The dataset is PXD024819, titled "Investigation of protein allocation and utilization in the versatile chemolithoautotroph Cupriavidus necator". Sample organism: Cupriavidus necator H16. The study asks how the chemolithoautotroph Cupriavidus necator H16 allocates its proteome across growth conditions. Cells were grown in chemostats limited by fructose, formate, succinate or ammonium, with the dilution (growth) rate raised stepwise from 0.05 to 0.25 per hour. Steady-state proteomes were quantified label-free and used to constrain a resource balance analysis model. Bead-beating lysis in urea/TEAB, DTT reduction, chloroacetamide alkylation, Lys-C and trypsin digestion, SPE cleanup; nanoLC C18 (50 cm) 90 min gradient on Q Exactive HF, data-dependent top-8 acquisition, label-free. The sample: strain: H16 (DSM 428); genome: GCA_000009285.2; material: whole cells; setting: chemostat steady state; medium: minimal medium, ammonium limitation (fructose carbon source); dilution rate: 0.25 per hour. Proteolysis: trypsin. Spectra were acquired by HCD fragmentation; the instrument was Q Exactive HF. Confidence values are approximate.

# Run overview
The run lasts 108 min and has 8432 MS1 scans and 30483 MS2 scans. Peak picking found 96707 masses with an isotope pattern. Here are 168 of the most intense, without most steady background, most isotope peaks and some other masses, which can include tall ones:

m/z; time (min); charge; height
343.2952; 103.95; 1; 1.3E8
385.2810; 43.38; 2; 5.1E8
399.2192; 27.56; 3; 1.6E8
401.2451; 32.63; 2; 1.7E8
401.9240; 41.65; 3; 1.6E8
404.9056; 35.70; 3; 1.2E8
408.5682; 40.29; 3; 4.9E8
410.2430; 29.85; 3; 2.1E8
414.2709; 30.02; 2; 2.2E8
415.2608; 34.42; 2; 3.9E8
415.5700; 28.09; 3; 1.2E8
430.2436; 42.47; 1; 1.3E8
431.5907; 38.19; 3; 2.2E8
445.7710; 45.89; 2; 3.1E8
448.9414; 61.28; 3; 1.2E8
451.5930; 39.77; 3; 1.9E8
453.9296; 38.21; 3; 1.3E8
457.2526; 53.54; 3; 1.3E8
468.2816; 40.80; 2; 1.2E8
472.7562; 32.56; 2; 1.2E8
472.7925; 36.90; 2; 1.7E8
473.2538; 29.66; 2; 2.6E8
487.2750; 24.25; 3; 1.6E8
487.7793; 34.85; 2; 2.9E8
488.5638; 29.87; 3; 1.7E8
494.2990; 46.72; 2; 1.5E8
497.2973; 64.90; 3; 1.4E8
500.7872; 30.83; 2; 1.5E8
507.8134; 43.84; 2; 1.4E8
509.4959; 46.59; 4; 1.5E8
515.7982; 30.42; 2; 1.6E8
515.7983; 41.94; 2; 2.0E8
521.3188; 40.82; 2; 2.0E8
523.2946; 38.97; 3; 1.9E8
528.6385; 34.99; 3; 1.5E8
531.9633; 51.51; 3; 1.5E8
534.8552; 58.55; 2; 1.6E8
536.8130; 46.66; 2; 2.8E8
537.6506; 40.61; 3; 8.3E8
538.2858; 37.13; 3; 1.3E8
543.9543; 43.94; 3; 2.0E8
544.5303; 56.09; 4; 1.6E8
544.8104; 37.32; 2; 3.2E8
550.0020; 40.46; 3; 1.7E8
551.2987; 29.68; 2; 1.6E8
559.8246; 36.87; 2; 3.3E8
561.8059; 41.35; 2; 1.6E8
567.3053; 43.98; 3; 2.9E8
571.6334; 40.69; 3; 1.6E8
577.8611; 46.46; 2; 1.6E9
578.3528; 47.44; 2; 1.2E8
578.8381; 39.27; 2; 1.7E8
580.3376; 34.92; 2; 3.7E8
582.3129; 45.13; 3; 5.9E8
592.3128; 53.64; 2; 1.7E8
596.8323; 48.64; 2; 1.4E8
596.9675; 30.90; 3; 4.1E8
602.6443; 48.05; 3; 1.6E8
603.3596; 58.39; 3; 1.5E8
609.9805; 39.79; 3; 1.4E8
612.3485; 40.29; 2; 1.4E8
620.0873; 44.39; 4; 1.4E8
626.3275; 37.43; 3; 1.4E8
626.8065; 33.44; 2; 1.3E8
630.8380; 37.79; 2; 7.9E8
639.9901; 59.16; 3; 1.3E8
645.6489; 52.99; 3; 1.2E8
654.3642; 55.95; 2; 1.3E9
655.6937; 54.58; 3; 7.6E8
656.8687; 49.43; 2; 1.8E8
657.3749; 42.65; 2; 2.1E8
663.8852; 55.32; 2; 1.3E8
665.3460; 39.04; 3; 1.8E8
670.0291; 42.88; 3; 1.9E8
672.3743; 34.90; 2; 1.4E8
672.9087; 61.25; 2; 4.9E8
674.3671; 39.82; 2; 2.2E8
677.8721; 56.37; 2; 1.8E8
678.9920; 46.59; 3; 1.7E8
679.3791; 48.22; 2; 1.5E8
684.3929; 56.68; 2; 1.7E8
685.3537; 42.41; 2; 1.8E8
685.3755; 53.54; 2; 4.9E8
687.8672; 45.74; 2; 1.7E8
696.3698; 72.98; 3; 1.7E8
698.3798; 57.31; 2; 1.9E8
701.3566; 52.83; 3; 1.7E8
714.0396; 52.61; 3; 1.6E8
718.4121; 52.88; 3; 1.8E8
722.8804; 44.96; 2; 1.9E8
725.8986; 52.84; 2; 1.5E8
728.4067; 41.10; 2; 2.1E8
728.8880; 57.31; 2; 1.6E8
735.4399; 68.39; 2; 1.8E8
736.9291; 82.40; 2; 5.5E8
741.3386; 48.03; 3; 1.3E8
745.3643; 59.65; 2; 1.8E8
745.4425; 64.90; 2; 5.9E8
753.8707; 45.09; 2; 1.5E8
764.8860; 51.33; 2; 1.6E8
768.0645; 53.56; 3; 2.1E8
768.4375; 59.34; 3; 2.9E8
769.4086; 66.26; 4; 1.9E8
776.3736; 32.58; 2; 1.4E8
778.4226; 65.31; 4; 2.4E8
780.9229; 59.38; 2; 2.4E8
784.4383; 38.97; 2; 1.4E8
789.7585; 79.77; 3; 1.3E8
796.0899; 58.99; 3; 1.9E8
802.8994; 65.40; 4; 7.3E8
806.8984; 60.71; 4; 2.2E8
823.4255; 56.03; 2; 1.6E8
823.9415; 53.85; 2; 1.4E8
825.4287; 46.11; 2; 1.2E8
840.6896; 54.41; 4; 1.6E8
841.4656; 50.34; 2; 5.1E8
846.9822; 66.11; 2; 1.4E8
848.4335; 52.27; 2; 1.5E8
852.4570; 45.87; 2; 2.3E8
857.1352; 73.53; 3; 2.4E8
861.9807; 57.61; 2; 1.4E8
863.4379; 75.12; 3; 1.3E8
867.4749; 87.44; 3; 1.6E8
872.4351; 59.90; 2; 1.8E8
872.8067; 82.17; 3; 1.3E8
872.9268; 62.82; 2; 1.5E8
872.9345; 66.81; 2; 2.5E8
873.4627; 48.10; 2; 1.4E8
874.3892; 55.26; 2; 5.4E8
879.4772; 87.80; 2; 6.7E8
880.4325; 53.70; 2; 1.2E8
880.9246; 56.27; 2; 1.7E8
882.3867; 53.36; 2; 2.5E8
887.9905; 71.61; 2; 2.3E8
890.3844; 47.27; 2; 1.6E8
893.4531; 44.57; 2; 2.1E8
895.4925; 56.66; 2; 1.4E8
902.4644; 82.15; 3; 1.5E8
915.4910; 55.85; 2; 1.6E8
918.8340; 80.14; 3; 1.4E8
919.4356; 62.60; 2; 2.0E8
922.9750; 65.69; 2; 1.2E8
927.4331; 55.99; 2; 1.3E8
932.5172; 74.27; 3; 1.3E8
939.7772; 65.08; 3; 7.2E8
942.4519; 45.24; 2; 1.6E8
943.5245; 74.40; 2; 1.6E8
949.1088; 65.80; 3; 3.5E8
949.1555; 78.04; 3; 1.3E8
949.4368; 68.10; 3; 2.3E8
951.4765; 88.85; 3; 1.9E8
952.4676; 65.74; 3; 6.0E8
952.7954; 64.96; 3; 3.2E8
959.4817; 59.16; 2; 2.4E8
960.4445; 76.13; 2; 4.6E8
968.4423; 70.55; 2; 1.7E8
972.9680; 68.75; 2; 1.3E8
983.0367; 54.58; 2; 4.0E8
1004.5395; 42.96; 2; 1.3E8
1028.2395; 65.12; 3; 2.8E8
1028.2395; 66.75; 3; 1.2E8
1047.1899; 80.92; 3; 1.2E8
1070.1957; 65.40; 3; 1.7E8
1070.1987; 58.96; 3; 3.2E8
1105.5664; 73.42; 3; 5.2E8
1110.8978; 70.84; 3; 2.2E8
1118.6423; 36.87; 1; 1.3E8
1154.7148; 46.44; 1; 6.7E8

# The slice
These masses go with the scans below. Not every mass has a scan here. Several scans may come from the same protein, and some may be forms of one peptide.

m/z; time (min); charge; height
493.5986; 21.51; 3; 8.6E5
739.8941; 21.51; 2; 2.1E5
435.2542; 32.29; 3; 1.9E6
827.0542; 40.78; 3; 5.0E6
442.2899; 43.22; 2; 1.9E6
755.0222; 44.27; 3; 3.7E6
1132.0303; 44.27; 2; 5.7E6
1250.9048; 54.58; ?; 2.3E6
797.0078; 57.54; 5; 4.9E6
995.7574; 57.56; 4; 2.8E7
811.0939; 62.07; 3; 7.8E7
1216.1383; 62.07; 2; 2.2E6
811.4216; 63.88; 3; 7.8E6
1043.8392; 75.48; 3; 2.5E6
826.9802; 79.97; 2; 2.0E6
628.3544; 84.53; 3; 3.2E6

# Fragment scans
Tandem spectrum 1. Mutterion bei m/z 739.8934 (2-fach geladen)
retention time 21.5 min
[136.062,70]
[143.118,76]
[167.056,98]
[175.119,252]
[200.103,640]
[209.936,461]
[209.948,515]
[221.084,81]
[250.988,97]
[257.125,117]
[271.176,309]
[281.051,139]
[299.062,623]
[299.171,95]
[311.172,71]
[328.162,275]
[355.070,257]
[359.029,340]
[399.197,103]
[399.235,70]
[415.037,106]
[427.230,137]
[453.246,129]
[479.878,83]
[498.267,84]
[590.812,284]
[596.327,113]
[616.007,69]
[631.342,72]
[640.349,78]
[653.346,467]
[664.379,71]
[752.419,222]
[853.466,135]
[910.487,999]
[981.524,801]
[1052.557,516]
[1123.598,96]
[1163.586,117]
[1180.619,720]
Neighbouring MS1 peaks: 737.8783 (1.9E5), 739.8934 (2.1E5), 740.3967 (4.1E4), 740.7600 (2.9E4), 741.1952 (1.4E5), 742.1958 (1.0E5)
Peptide call: GAAVGAAAGTVGGGVAHR
Reliability: confident, 99%
Fragment ions:
| m/z | ion |
|---|---|
| 175.119 | y_1 |
| 200.103 | b_3 |
| 271.176 | a_4 |
| 299.171 | b_4 |
| 399.235 | a_6 |
| 427.230 | b_6 |
| 498.267 | b_7 |
| 590.812 | y_14^2 |
| 596.327 | y_6 |
| 631.342 | y_15-18^2 |
| 640.349 | y_15^2 |
| 653.346 | y_7 |
| 752.419 | y_8 |
| 853.466 | y_9 |
| 910.487 | y_10 |
| 981.524 | y_11 |
| 1052.557 | y_12 |
| 1123.598 | y_13 |
| 1163.586 | y_14-17 |
| 1180.619 | y_14 |

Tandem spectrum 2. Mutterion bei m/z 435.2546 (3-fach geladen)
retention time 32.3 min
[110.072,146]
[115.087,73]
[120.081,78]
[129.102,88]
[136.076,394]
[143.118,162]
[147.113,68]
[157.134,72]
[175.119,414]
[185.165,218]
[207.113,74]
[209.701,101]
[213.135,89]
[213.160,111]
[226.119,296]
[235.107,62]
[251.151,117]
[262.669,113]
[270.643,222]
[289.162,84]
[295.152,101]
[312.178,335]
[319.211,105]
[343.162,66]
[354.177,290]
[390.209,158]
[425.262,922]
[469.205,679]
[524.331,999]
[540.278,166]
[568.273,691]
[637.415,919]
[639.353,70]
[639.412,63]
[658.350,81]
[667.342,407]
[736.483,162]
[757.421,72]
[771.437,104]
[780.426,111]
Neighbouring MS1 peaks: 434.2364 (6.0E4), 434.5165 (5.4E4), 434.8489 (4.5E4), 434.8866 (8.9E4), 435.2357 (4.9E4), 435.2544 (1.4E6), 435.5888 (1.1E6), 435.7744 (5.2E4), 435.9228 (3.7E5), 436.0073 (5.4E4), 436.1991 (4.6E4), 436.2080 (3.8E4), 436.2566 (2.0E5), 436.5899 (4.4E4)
Peptide call: PQQDVVLVIHR
Reliability: confident, 99%
Fragment ions:
| m/z | ion |
|---|---|
| 110.072 | imm(H) |
| 175.119 | y_1 |
| 185.165 | internal-VL-28 |
| 213.135 | y_3^2 |
| 213.160 | internal-VL |
| 226.119 | b_2 |
| 251.151 | internal-IH |
| 262.669 | y_4^2 |
| 295.152 | y_2-17 |
| 312.178 | y_2 |
| 319.211 | y_5^2 |
| 343.162 | internal-QDV |
| 354.177 | b_3 |
| 425.262 | y_3 |
| 469.205 | b_4 |
| 524.331 | y_4 |
| 540.278 | a_5 |
| 568.273 | b_5 |
| 637.415 | y_5 |
| 667.342 | b_6 |
| 736.483 | y_6 |
| 780.426 | b_7 |

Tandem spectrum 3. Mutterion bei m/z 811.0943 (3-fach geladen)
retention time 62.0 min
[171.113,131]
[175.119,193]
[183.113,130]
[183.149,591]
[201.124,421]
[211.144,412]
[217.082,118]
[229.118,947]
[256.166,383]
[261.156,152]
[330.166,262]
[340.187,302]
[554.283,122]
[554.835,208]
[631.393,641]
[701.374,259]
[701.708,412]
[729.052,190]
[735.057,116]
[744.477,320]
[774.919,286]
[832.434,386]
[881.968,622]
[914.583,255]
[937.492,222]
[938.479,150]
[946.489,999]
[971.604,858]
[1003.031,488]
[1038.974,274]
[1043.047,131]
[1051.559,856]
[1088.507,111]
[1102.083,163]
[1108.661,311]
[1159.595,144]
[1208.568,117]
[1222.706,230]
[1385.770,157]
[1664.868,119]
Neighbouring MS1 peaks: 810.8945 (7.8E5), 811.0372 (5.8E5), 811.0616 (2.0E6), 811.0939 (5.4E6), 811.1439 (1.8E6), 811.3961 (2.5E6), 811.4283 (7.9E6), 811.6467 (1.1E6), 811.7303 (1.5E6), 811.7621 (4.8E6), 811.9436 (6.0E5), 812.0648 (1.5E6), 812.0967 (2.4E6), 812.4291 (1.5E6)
Peptide call: IDTPIEVDYYNHGGILPFVLR
Reliability: confident, 99%
Fragment ions:
| m/z | ion |
|---|---|
| 171.113 | internal-GI |
| 175.119 | y_1 |
| 183.149 | internal-PI-28 |
| 201.124 | a_2 |
| 211.144 | internal-PI |
| 217.082 | internal-DT |
| 229.118 | b_2 |
| 330.166 | b_3 |
| 340.187 | internal-PIE |
| 554.283 | internal-PIEVD |
| 554.835 | y_10^2 |
| 631.393 | y_5 |
| 701.374 | y_18^3 |
| 701.708 | y_18^3+i |
| 735.057 | y_19^3 |
| 744.477 | y_6 |
| 774.919 | y_13^2 |
| 832.434 | y_14^2 |
| 881.968 | y_15^2 |
| 914.583 | y_8 |
| 937.492 | y_16-18^2 |
| 946.489 | y_16^2 |
| 971.604 | y_9 |
| 1003.031 | y_17^2 |
| 1043.047 | y_18-17^2 |
| 1051.559 | y_18^2 |
| 1102.083 | y_19^2 |
| 1108.661 | y_10 |
| 1159.595 | y_20^2 |
| 1222.706 | y_11 |
| 1385.770 | y_12 |

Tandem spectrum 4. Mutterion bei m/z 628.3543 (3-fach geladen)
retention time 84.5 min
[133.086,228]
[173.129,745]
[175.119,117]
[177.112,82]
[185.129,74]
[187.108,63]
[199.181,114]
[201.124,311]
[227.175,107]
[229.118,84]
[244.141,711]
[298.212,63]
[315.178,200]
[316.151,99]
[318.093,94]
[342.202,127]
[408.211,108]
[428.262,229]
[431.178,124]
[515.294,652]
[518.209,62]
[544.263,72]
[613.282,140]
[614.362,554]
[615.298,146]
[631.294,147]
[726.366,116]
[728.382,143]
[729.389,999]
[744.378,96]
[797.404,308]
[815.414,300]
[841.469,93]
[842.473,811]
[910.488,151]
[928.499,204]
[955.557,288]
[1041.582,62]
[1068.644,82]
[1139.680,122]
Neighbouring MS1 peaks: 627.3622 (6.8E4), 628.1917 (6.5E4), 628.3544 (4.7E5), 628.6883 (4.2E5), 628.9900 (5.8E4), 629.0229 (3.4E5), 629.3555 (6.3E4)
Peptide call: no peptide assigned

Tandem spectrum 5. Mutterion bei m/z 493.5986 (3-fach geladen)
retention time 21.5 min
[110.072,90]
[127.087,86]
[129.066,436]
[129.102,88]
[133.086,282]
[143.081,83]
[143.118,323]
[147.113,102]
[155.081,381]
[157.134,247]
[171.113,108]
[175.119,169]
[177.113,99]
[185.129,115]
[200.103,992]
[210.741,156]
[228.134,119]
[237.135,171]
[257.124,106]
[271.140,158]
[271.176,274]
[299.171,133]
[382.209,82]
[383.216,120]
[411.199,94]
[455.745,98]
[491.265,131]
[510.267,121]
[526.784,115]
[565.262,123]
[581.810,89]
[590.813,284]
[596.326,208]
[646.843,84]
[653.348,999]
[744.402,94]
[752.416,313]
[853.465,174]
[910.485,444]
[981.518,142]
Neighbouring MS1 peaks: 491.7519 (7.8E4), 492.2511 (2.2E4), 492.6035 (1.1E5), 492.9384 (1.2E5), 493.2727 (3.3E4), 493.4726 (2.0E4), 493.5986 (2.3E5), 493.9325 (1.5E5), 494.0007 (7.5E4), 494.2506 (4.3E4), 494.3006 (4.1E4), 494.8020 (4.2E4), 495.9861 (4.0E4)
Same neutral mass as scan 1, at another charge and at about the same time. The peaks in common include scan 1's y_1, y_6, y_7, y_8, y_9, y_10, y_11 and y_14^2.
Peptide call: GAAVGAAAGTVGGGVAHR
Reliability: confident, 99%
Fragment ions:
| m/z | ion |
|---|---|
| 110.072 | imm(H) |
| 129.066 | b_2 |
| 143.081 | internal-AA |
| 143.118 | internal-AV-28 |
| 171.113 | internal-AV |
| 175.119 | y_1 |
| 200.103 | b_3 |
| 228.134 | internal-AVG |
| 271.140 | internal-GAAA |
| 271.176 | a_4 |
| 299.171 | b_4 |
| 383.216 | y_3 |
| 455.745 | y_10^2 |
| 491.265 | y_11^2 |
| 526.784 | y_12^2 |
| 581.810 | y_14-18^2 |
| 590.813 | y_14^2 |
| 596.326 | y_6 |
| 653.348 | y_7 |
| 752.416 | y_8 |
| 853.465 | y_9 |
| 910.485 | y_10 |
| 981.518 | y_11 |

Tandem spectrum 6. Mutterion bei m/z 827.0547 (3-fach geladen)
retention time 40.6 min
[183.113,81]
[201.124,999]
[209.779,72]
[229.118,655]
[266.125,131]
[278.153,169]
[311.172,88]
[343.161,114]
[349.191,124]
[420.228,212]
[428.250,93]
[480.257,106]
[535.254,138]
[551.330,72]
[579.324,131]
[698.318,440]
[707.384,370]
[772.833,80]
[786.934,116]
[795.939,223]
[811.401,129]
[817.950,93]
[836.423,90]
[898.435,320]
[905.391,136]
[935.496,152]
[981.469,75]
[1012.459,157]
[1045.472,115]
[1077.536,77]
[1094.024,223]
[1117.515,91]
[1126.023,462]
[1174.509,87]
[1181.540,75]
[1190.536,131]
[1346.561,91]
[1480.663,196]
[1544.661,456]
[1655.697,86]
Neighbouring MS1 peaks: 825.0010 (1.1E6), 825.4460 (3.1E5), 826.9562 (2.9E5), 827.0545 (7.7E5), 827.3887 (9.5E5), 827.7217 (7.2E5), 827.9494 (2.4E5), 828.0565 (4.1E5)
Peptide call: VEGGITLHQPTGDEM(ox)SIYDAAMK
Reliability: confident, 99%
Fragment ions:
| m/z | ion |
|---|---|
| 201.124 | a_2 |
| 229.118 | b_2 |
| 266.125 | internal-HQ |
| 278.153 | y_2 |
| 343.161 | b_4 |
| 349.191 | y_3 |
| 420.228 | y_4 |
| 480.257 | internal-TLHQ |
| 535.254 | y_5 |
| 698.318 | y_6 |
| 772.833 | y_14^2 |
| 811.401 | y_7 |
| 898.435 | y_8 |
| 905.391 | y_16^2 |
| 935.496 | b_9 |
| 981.469 | y_9-64 |
| 1012.459 | y_18^2 |
| 1045.472 | y_9 |
| 1094.024 | y_21-64^2 |
| 1117.515 | y_21-17^2 |
| 1126.023 | y_21^2 |
| 1174.509 | y_10 |
| 1181.540 | y_22-18^2 |
| 1190.536 | y_22^2 |
| 1346.561 | y_12 |
| 1480.663 | y_14-64 |
| 1544.661 | y_14 |
| 1655.697 | y_15-17 |

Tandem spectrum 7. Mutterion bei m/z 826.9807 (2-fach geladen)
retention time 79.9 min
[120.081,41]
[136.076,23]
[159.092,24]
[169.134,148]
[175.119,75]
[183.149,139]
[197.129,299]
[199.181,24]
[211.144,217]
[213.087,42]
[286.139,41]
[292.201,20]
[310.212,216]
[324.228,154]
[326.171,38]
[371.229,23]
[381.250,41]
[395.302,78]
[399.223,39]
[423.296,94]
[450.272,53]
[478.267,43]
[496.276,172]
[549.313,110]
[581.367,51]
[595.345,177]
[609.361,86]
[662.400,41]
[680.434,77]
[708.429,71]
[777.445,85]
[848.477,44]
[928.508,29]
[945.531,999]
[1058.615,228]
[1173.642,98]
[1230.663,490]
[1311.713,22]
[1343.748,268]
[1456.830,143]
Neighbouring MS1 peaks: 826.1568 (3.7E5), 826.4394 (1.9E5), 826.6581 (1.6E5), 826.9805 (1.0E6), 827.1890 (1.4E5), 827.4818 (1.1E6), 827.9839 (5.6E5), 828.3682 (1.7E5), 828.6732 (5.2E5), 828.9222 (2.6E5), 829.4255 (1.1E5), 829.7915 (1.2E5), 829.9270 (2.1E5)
Peptide call: VPLLGDIPWIGGLFR
Reliability: confident, 99%
Fragment ions:
| m/z | ion |
|---|---|
| 120.081 | imm(F) |
| 159.092 | imm(W) |
| 169.134 | a_2 |
| 175.119 | y_1 |
| 183.149 | internal-PL-28 |
| 197.129 | b_2 |
| 211.144 | internal-PL |
| 286.139 | internal-LGD |
| 292.201 | b_3-18 |
| 310.212 | b_3 |
| 324.228 | internal-PLL |
| 326.171 | internal-DIP |
| 381.250 | internal-PLLG |
| 395.302 | a_4 |
| 399.223 | internal-LLGD |
| 423.296 | b_4 |
| 496.276 | internal-PLLGD |
| 549.313 | y_5 |
| 595.345 | b_6 |
| 609.361 | internal-PLLGDI |
| 662.400 | y_6 |
| 680.434 | a_7 |
| 708.429 | b_7 |
| 777.445 | y_14^2 |
| 848.477 | y_7 |
| 928.508 | y_8-17 |
| 945.531 | y_8 |
| 1058.615 | y_9 |
| 1173.642 | y_10 |
| 1230.663 | y_11 |
| 1343.748 | y_12 |
| 1456.830 | y_13 |

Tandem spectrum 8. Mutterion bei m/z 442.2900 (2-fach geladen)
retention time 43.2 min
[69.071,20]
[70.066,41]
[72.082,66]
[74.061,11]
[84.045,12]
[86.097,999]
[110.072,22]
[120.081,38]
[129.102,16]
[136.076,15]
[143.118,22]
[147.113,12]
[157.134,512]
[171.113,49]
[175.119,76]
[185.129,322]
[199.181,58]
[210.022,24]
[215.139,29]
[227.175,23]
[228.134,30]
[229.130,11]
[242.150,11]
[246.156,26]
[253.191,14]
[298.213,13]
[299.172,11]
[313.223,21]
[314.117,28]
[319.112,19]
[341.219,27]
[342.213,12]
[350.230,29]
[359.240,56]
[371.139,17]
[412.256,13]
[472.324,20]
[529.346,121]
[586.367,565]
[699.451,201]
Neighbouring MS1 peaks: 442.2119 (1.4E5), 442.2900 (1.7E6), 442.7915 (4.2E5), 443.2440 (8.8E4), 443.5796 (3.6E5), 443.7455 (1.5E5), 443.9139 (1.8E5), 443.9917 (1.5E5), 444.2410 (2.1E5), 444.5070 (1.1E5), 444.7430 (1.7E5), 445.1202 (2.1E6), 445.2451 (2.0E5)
Peptide call: ALGLGALLR
Reliability: fairly confident, 85%
Other possibilities: ALGLGLALR, doubtful, 10%
The order of two neighbouring residues is in doubt.
Fragment ions for the first candidate:
| m/z | ion |
|---|---|
| 86.097 | imm(L/I) |
| 143.118 | internal-LG-28 |
| 157.134 | a_2 |
| 171.113 | internal-LG |
| 175.119 | y_1 |
| 185.129 | b_2 |
| 199.181 | internal-LL-28 |
| 227.175 | internal-LL |
| 228.134 | internal-GLG |
| 242.150 | b_3 |
| 298.213 | internal-ALL |
| 299.172 | internal-GLGA |
| 341.219 | internal-LGLG |
| 350.230 | y_7^2 |
| 412.256 | b_5 |
| 472.324 | y_4 |
| 529.346 | y_5 |
| 699.451 | y_7 |

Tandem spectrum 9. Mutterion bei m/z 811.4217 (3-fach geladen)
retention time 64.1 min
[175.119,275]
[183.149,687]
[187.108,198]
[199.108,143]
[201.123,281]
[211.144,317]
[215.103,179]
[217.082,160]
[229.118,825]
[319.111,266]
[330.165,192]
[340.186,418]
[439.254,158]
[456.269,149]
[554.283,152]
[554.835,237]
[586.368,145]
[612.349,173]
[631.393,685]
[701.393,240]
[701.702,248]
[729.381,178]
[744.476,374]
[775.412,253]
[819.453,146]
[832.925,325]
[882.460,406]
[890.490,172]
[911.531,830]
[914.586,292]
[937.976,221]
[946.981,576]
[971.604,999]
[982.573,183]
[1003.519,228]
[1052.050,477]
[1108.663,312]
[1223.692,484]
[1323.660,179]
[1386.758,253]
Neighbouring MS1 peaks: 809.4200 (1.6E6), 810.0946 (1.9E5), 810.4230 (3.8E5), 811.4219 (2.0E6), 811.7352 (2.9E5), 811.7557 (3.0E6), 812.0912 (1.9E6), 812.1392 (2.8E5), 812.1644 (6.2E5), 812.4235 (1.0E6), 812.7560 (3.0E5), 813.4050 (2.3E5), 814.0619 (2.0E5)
Against scan 3, this peptide measures about 0.98 Da heavier. Shared peaks include that scan's b_3, y_1, y_5, y_6, y_8, y_9, y_10 and y_10^2. Moved by the same mass, divided by the ion's charge: that scan's y_11 to 1223.692, y_12 to 1386.758, y_13^2 to 775.412, y_14^2 to 832.925, y_15^2 to 882.460.
Peptide call: IDTPIEVDYYN(deam)HGGILPFVLR
Reliability: confident, 99%
Fragment ions:
| m/z | ion |
|---|---|
| 175.119 | y_1 |
| 183.149 | internal-PI-28 |
| 187.108 | internal-VD-28 |
| 199.108 | internal-TP |
| 201.123 | a_2 |
| 211.144 | internal-PI |
| 215.103 | internal-VD |
| 217.082 | internal-DT |
| 229.118 | b_2 |
| 330.165 | b_3 |
| 340.186 | internal-PIE |
| 439.254 | internal-PIEV |
| 554.283 | internal-PIEVD |
| 554.835 | y_10^2 |
| 612.349 | y_11^2 |
| 631.393 | y_5 |
| 701.702 | y_18^3 |
| 744.476 | y_6 |
| 775.412 | y_13^2 |
| 832.925 | y_14^2 |
| 882.460 | y_15^2 |
| 914.586 | y_8 |
| 937.976 | y_16-18^2 |
| 946.981 | y_16^2 |
| 971.604 | y_9 |
| 1003.519 | y_17^2 |
| 1052.050 | y_18^2 |
| 1108.663 | y_10 |
| 1223.692 | y_11 |
| 1386.758 | y_12 |

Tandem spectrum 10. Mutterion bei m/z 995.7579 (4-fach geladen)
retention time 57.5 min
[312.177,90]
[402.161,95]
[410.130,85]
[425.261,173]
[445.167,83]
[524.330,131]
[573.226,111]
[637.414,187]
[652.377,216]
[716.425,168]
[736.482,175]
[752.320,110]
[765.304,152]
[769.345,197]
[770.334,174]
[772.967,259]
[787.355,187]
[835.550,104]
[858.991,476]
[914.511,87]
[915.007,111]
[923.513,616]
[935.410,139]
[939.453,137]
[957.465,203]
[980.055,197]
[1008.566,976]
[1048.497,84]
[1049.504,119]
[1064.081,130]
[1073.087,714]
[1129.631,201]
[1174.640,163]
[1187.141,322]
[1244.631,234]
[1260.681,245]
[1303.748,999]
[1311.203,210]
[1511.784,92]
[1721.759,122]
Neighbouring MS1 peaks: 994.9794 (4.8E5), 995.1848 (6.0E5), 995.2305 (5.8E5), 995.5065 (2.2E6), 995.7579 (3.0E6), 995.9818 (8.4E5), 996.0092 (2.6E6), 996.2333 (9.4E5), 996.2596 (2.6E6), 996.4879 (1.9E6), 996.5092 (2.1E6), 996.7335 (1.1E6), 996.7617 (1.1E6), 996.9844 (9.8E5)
Peptide call: GNDSAQTLGITGNETFDIEGIEGDLKPQQDVVLVIHR isolated at M+1
Reliability: confident, 99%
Fragment ions:
| m/z | ion |
|---|---|
| 312.177 | y_2 |
| 402.161 | internal-DSAQ |
| 425.261 | y_3 |
| 445.167 | b_5 |
| 524.330 | y_4 |
| 573.226 | b_6 |
| 637.414 | y_5 |
| 652.377 | y_11^2 |
| 716.425 | y_12^2 |
| 736.482 | y_6 |
| 769.345 | b_8-18 |
| 770.334 | b_8-17 |
| 772.967 | y_13^2 |
| 787.355 | b_8 |
| 835.550 | y_7 |
| 858.991 | y_15^2 |
| 914.511 | y_16-18^2 |
| 915.007 | y_16-17^2 |
| 923.513 | y_16^2 |
| 939.453 | b_10-18 |
| 957.465 | b_10 |
| 980.055 | y_17^2 |
| 1008.566 | y_18^2 |
| 1064.081 | y_19-18^2 |
| 1073.087 | y_19^2 |
| 1129.631 | y_20^2 |
| 1187.141 | y_21^2 |
| 1260.681 | y_22^2 |
| 1303.748 | y_11 |
| 1311.203 | y_23^2 |
| 1511.784 | y_27^2 |
| 1721.759 | b_17 |

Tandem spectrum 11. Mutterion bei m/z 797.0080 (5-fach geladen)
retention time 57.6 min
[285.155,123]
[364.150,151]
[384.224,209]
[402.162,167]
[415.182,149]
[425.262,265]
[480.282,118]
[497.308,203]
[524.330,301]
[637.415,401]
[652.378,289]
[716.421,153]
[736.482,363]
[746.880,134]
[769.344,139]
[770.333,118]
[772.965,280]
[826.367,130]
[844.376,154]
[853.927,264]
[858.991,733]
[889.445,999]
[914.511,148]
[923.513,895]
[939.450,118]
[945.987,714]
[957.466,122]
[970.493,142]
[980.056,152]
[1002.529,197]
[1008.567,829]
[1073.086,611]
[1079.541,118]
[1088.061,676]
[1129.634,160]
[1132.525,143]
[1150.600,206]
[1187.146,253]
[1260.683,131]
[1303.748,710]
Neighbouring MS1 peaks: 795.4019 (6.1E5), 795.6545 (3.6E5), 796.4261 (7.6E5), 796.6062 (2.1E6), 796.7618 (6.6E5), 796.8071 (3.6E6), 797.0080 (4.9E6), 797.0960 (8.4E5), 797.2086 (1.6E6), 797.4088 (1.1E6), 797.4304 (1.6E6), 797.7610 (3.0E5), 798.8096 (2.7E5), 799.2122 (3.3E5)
Peptide call: GNDSAQTLGITGNETFDIEGIEGDLKPQQDVVLVIHR isolated at M+2
Reliability: fairly confident, 90%
Fragment ions:
| m/z | ion |
|---|---|
| 364.150 | internal-TFD |
| 402.162 | internal-DSAQ |
| 415.182 | internal-DIEG |
| 425.262 | y_3 |
| 524.330 | y_4 |
| 637.415 | y_5 |
| 652.378 | y_11^2 |
| 716.421 | y_12^2 |
| 736.482 | y_6 |
| 769.344 | b_8-18 |
| 770.333 | b_8-17 |
| 772.965 | y_13^2 |
| 826.367 | b_9-18 |
| 844.376 | b_9 |
| 858.991 | y_15^2 |
| 914.511 | y_16-18^2 |
| 923.513 | y_16^2 |
| 939.450 | b_10-18 |
| 957.466 | b_10 |
| 980.056 | y_17^2 |
| 1008.567 | y_18^2 |
| 1073.086 | y_19^2 |
| 1129.634 | y_20^2 |
| 1187.146 | y_21^2 |
| 1260.683 | y_22^2 |
| 1303.748 | y_11 |

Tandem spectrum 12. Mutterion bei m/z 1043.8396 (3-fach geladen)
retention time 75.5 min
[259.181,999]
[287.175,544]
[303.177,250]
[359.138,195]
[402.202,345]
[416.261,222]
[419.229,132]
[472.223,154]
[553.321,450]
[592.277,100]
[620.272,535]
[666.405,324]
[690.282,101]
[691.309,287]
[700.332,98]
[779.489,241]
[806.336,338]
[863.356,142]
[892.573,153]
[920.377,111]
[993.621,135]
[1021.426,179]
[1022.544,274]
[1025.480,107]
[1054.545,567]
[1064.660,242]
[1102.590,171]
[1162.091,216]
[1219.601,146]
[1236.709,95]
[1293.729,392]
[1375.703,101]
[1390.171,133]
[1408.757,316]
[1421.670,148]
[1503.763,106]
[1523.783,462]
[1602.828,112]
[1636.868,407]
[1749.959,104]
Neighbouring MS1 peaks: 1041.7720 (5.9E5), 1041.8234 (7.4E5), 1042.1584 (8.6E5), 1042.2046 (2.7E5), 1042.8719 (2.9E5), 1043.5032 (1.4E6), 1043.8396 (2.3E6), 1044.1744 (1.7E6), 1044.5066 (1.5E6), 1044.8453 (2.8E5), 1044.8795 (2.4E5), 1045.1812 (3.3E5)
Peptide call: none found

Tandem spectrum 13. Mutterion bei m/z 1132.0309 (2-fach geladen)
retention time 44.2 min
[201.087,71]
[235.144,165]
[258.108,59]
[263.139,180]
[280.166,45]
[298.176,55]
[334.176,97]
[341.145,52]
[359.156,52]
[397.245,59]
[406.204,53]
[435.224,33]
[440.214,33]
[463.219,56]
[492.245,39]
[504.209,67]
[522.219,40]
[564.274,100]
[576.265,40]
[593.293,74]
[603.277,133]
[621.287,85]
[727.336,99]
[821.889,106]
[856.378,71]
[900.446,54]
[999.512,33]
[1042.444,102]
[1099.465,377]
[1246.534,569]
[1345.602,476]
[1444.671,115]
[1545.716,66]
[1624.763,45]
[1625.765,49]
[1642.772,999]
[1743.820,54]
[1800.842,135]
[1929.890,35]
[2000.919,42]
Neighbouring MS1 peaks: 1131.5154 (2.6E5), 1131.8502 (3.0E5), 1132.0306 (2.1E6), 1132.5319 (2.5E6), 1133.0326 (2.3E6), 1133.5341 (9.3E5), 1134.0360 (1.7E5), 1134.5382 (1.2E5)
Peptide call: YVAEGTPTVVFGGEEYGTGSSR
Reliability: confident, 99%
Fragment ions:
| m/z | ion |
|---|---|
| 201.087 | internal-AE |
| 235.144 | a_2 |
| 258.108 | internal-AEG |
| 263.139 | b_2 |
| 280.166 | internal-PTV-18 |
| 298.176 | internal-PTV |
| 334.176 | b_3 |
| 359.156 | internal-AEGT |
| 397.245 | internal-PTVV |
| 406.204 | y_4 |
| 435.224 | a_4 |
| 463.219 | b_4 |
| 564.274 | y_6 |
| 593.293 | a_6 |
| 603.277 | b_6-18 |
| 621.287 | b_6 |
| 727.336 | y_7 |
| 821.889 | y_16^2 |
| 856.378 | y_8 |
| 900.446 | b_9-18 |
| 999.512 | b_10-18 |
| 1042.444 | y_10 |
| 1099.465 | y_11 |
| 1246.534 | y_12 |
| 1345.602 | y_13 |
| 1444.671 | y_14 |
| 1545.716 | y_15 |
| 1624.763 | y_16-18 |
| 1625.765 | y_16-18+i |
| 1642.772 | y_16 |
| 1743.820 | y_17 |
| 1800.842 | y_18 |
| 1929.890 | y_19 |
| 2000.919 | y_20 |

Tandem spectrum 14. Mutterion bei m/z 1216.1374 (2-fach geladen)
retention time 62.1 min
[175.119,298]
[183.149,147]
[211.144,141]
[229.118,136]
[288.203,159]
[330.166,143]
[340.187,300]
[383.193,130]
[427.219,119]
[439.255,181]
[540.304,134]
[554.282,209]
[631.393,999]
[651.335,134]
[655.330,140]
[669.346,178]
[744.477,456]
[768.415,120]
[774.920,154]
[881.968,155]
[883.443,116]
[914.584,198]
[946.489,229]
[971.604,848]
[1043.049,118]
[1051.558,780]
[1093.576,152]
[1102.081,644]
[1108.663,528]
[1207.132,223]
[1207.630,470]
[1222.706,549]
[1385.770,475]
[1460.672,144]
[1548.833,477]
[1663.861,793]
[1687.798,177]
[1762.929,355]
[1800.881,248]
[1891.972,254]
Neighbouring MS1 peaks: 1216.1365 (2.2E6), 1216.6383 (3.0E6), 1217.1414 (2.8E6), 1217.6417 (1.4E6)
Same neutral mass as scan 3, at another charge and at about the same time. Recurring here: scan 3's y_10, y_11, y_12, y_13^2, y_15^2, y_16^2, y_18^2 and y_19^2.
Peptide call: IDTPIEVDYYNHGGILPFVLR
Reliability: confident, 99%
Fragment ions:
| m/z | ion |
|---|---|
| 175.119 | y_1 |
| 183.149 | internal-PI-28 |
| 211.144 | internal-PI |
| 229.118 | b_2 |
| 288.203 | y_2 |
| 330.166 | b_3 |
| 340.187 | internal-PIE |
| 427.219 | b_4 |
| 439.255 | internal-PIEV |
| 540.304 | b_5 |
| 554.282 | internal-PIEVD |
| 631.393 | y_5 |
| 651.335 | b_6-18 |
| 669.346 | b_6 |
| 744.477 | y_6 |
| 768.415 | b_7 |
| 774.920 | y_13^2 |
| 881.968 | y_15^2 |
| 883.443 | b_8 |
| 914.584 | y_8 |
| 946.489 | y_16^2 |
| 971.604 | y_9 |
| 1043.049 | y_18-17^2 |
| 1051.558 | y_18^2 |
| 1093.576 | y_19-17^2 |
| 1102.081 | y_19^2 |
| 1108.663 | y_10 |
| 1207.132 | prec-18^2 |
| 1207.630 | prec-17^2 |
| 1222.706 | y_11 |
| 1385.770 | y_12 |
| 1460.672 | b_12 |
| 1548.833 | y_13 |
| 1663.861 | y_14 |
| 1687.798 | b_15 |
| 1762.929 | y_15 |
| 1800.881 | b_16 |
| 1891.972 | y_16 |

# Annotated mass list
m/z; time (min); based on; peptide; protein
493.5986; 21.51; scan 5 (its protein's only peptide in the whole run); GAAVGAAAGTVGGGVAHR; YMGG-like Gly-zipper domain-containing protein (Q0K5N8) (rests on one peptide)
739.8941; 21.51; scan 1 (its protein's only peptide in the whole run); GAAVGAAAGTVGGGVAHR; YMGG-like Gly-zipper domain-containing protein (Q0K5N8) (rests on one peptide)
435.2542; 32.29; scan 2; PQQDVVLVIHR; acnA
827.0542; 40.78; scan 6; VEGGITLHQPTGDEM(ox)SIYDAAMK; acnA
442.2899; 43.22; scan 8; ALGLGALLR; Type II secretion system protein GspD (A0A1U9UTI2)
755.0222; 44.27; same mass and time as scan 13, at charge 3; YVAEGTPTVVFGGEEYGTGSSR; acnA
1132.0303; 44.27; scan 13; YVAEGTPTVVFGGEEYGTGSSR; acnA
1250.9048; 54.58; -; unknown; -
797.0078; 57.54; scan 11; GNDSAQTLGITGNETFDIEGIEGDLKPQQDVVLVIHR isolated at M+2; acnA
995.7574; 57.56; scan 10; GNDSAQTLGITGNETFDIEGIEGDLKPQQDVVLVIHR isolated at M+1; acnA
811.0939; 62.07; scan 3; IDTPIEVDYYNHGGILPFVLR; acnA
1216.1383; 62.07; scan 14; IDTPIEVDYYNHGGILPFVLR; acnA
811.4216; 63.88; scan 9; IDTPIEVDYYN(deam)HGGILPFVLR; acnA
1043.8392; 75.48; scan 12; unknown; -
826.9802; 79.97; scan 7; VPLLGDIPWIGGLFR; Type II secretion system protein GspD (A0A1U9UTI2)
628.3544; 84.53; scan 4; unknown; -

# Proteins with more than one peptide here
- Scans 2, 3, 6, 9, 10, 11, 13 and 14: 5 peptides of Aconitate hydratase (acnA, Q0K8F1). These scans cover residues 742-786, 826-862 and 876-896 of its 901 residues.
- Scans 7 and 8: 2 peptides of Type II secretion system protein GspD (BJN34_18930, A0A1U9UTI2). These scans cover residues 524-532 and 665-679 of its 804 residues.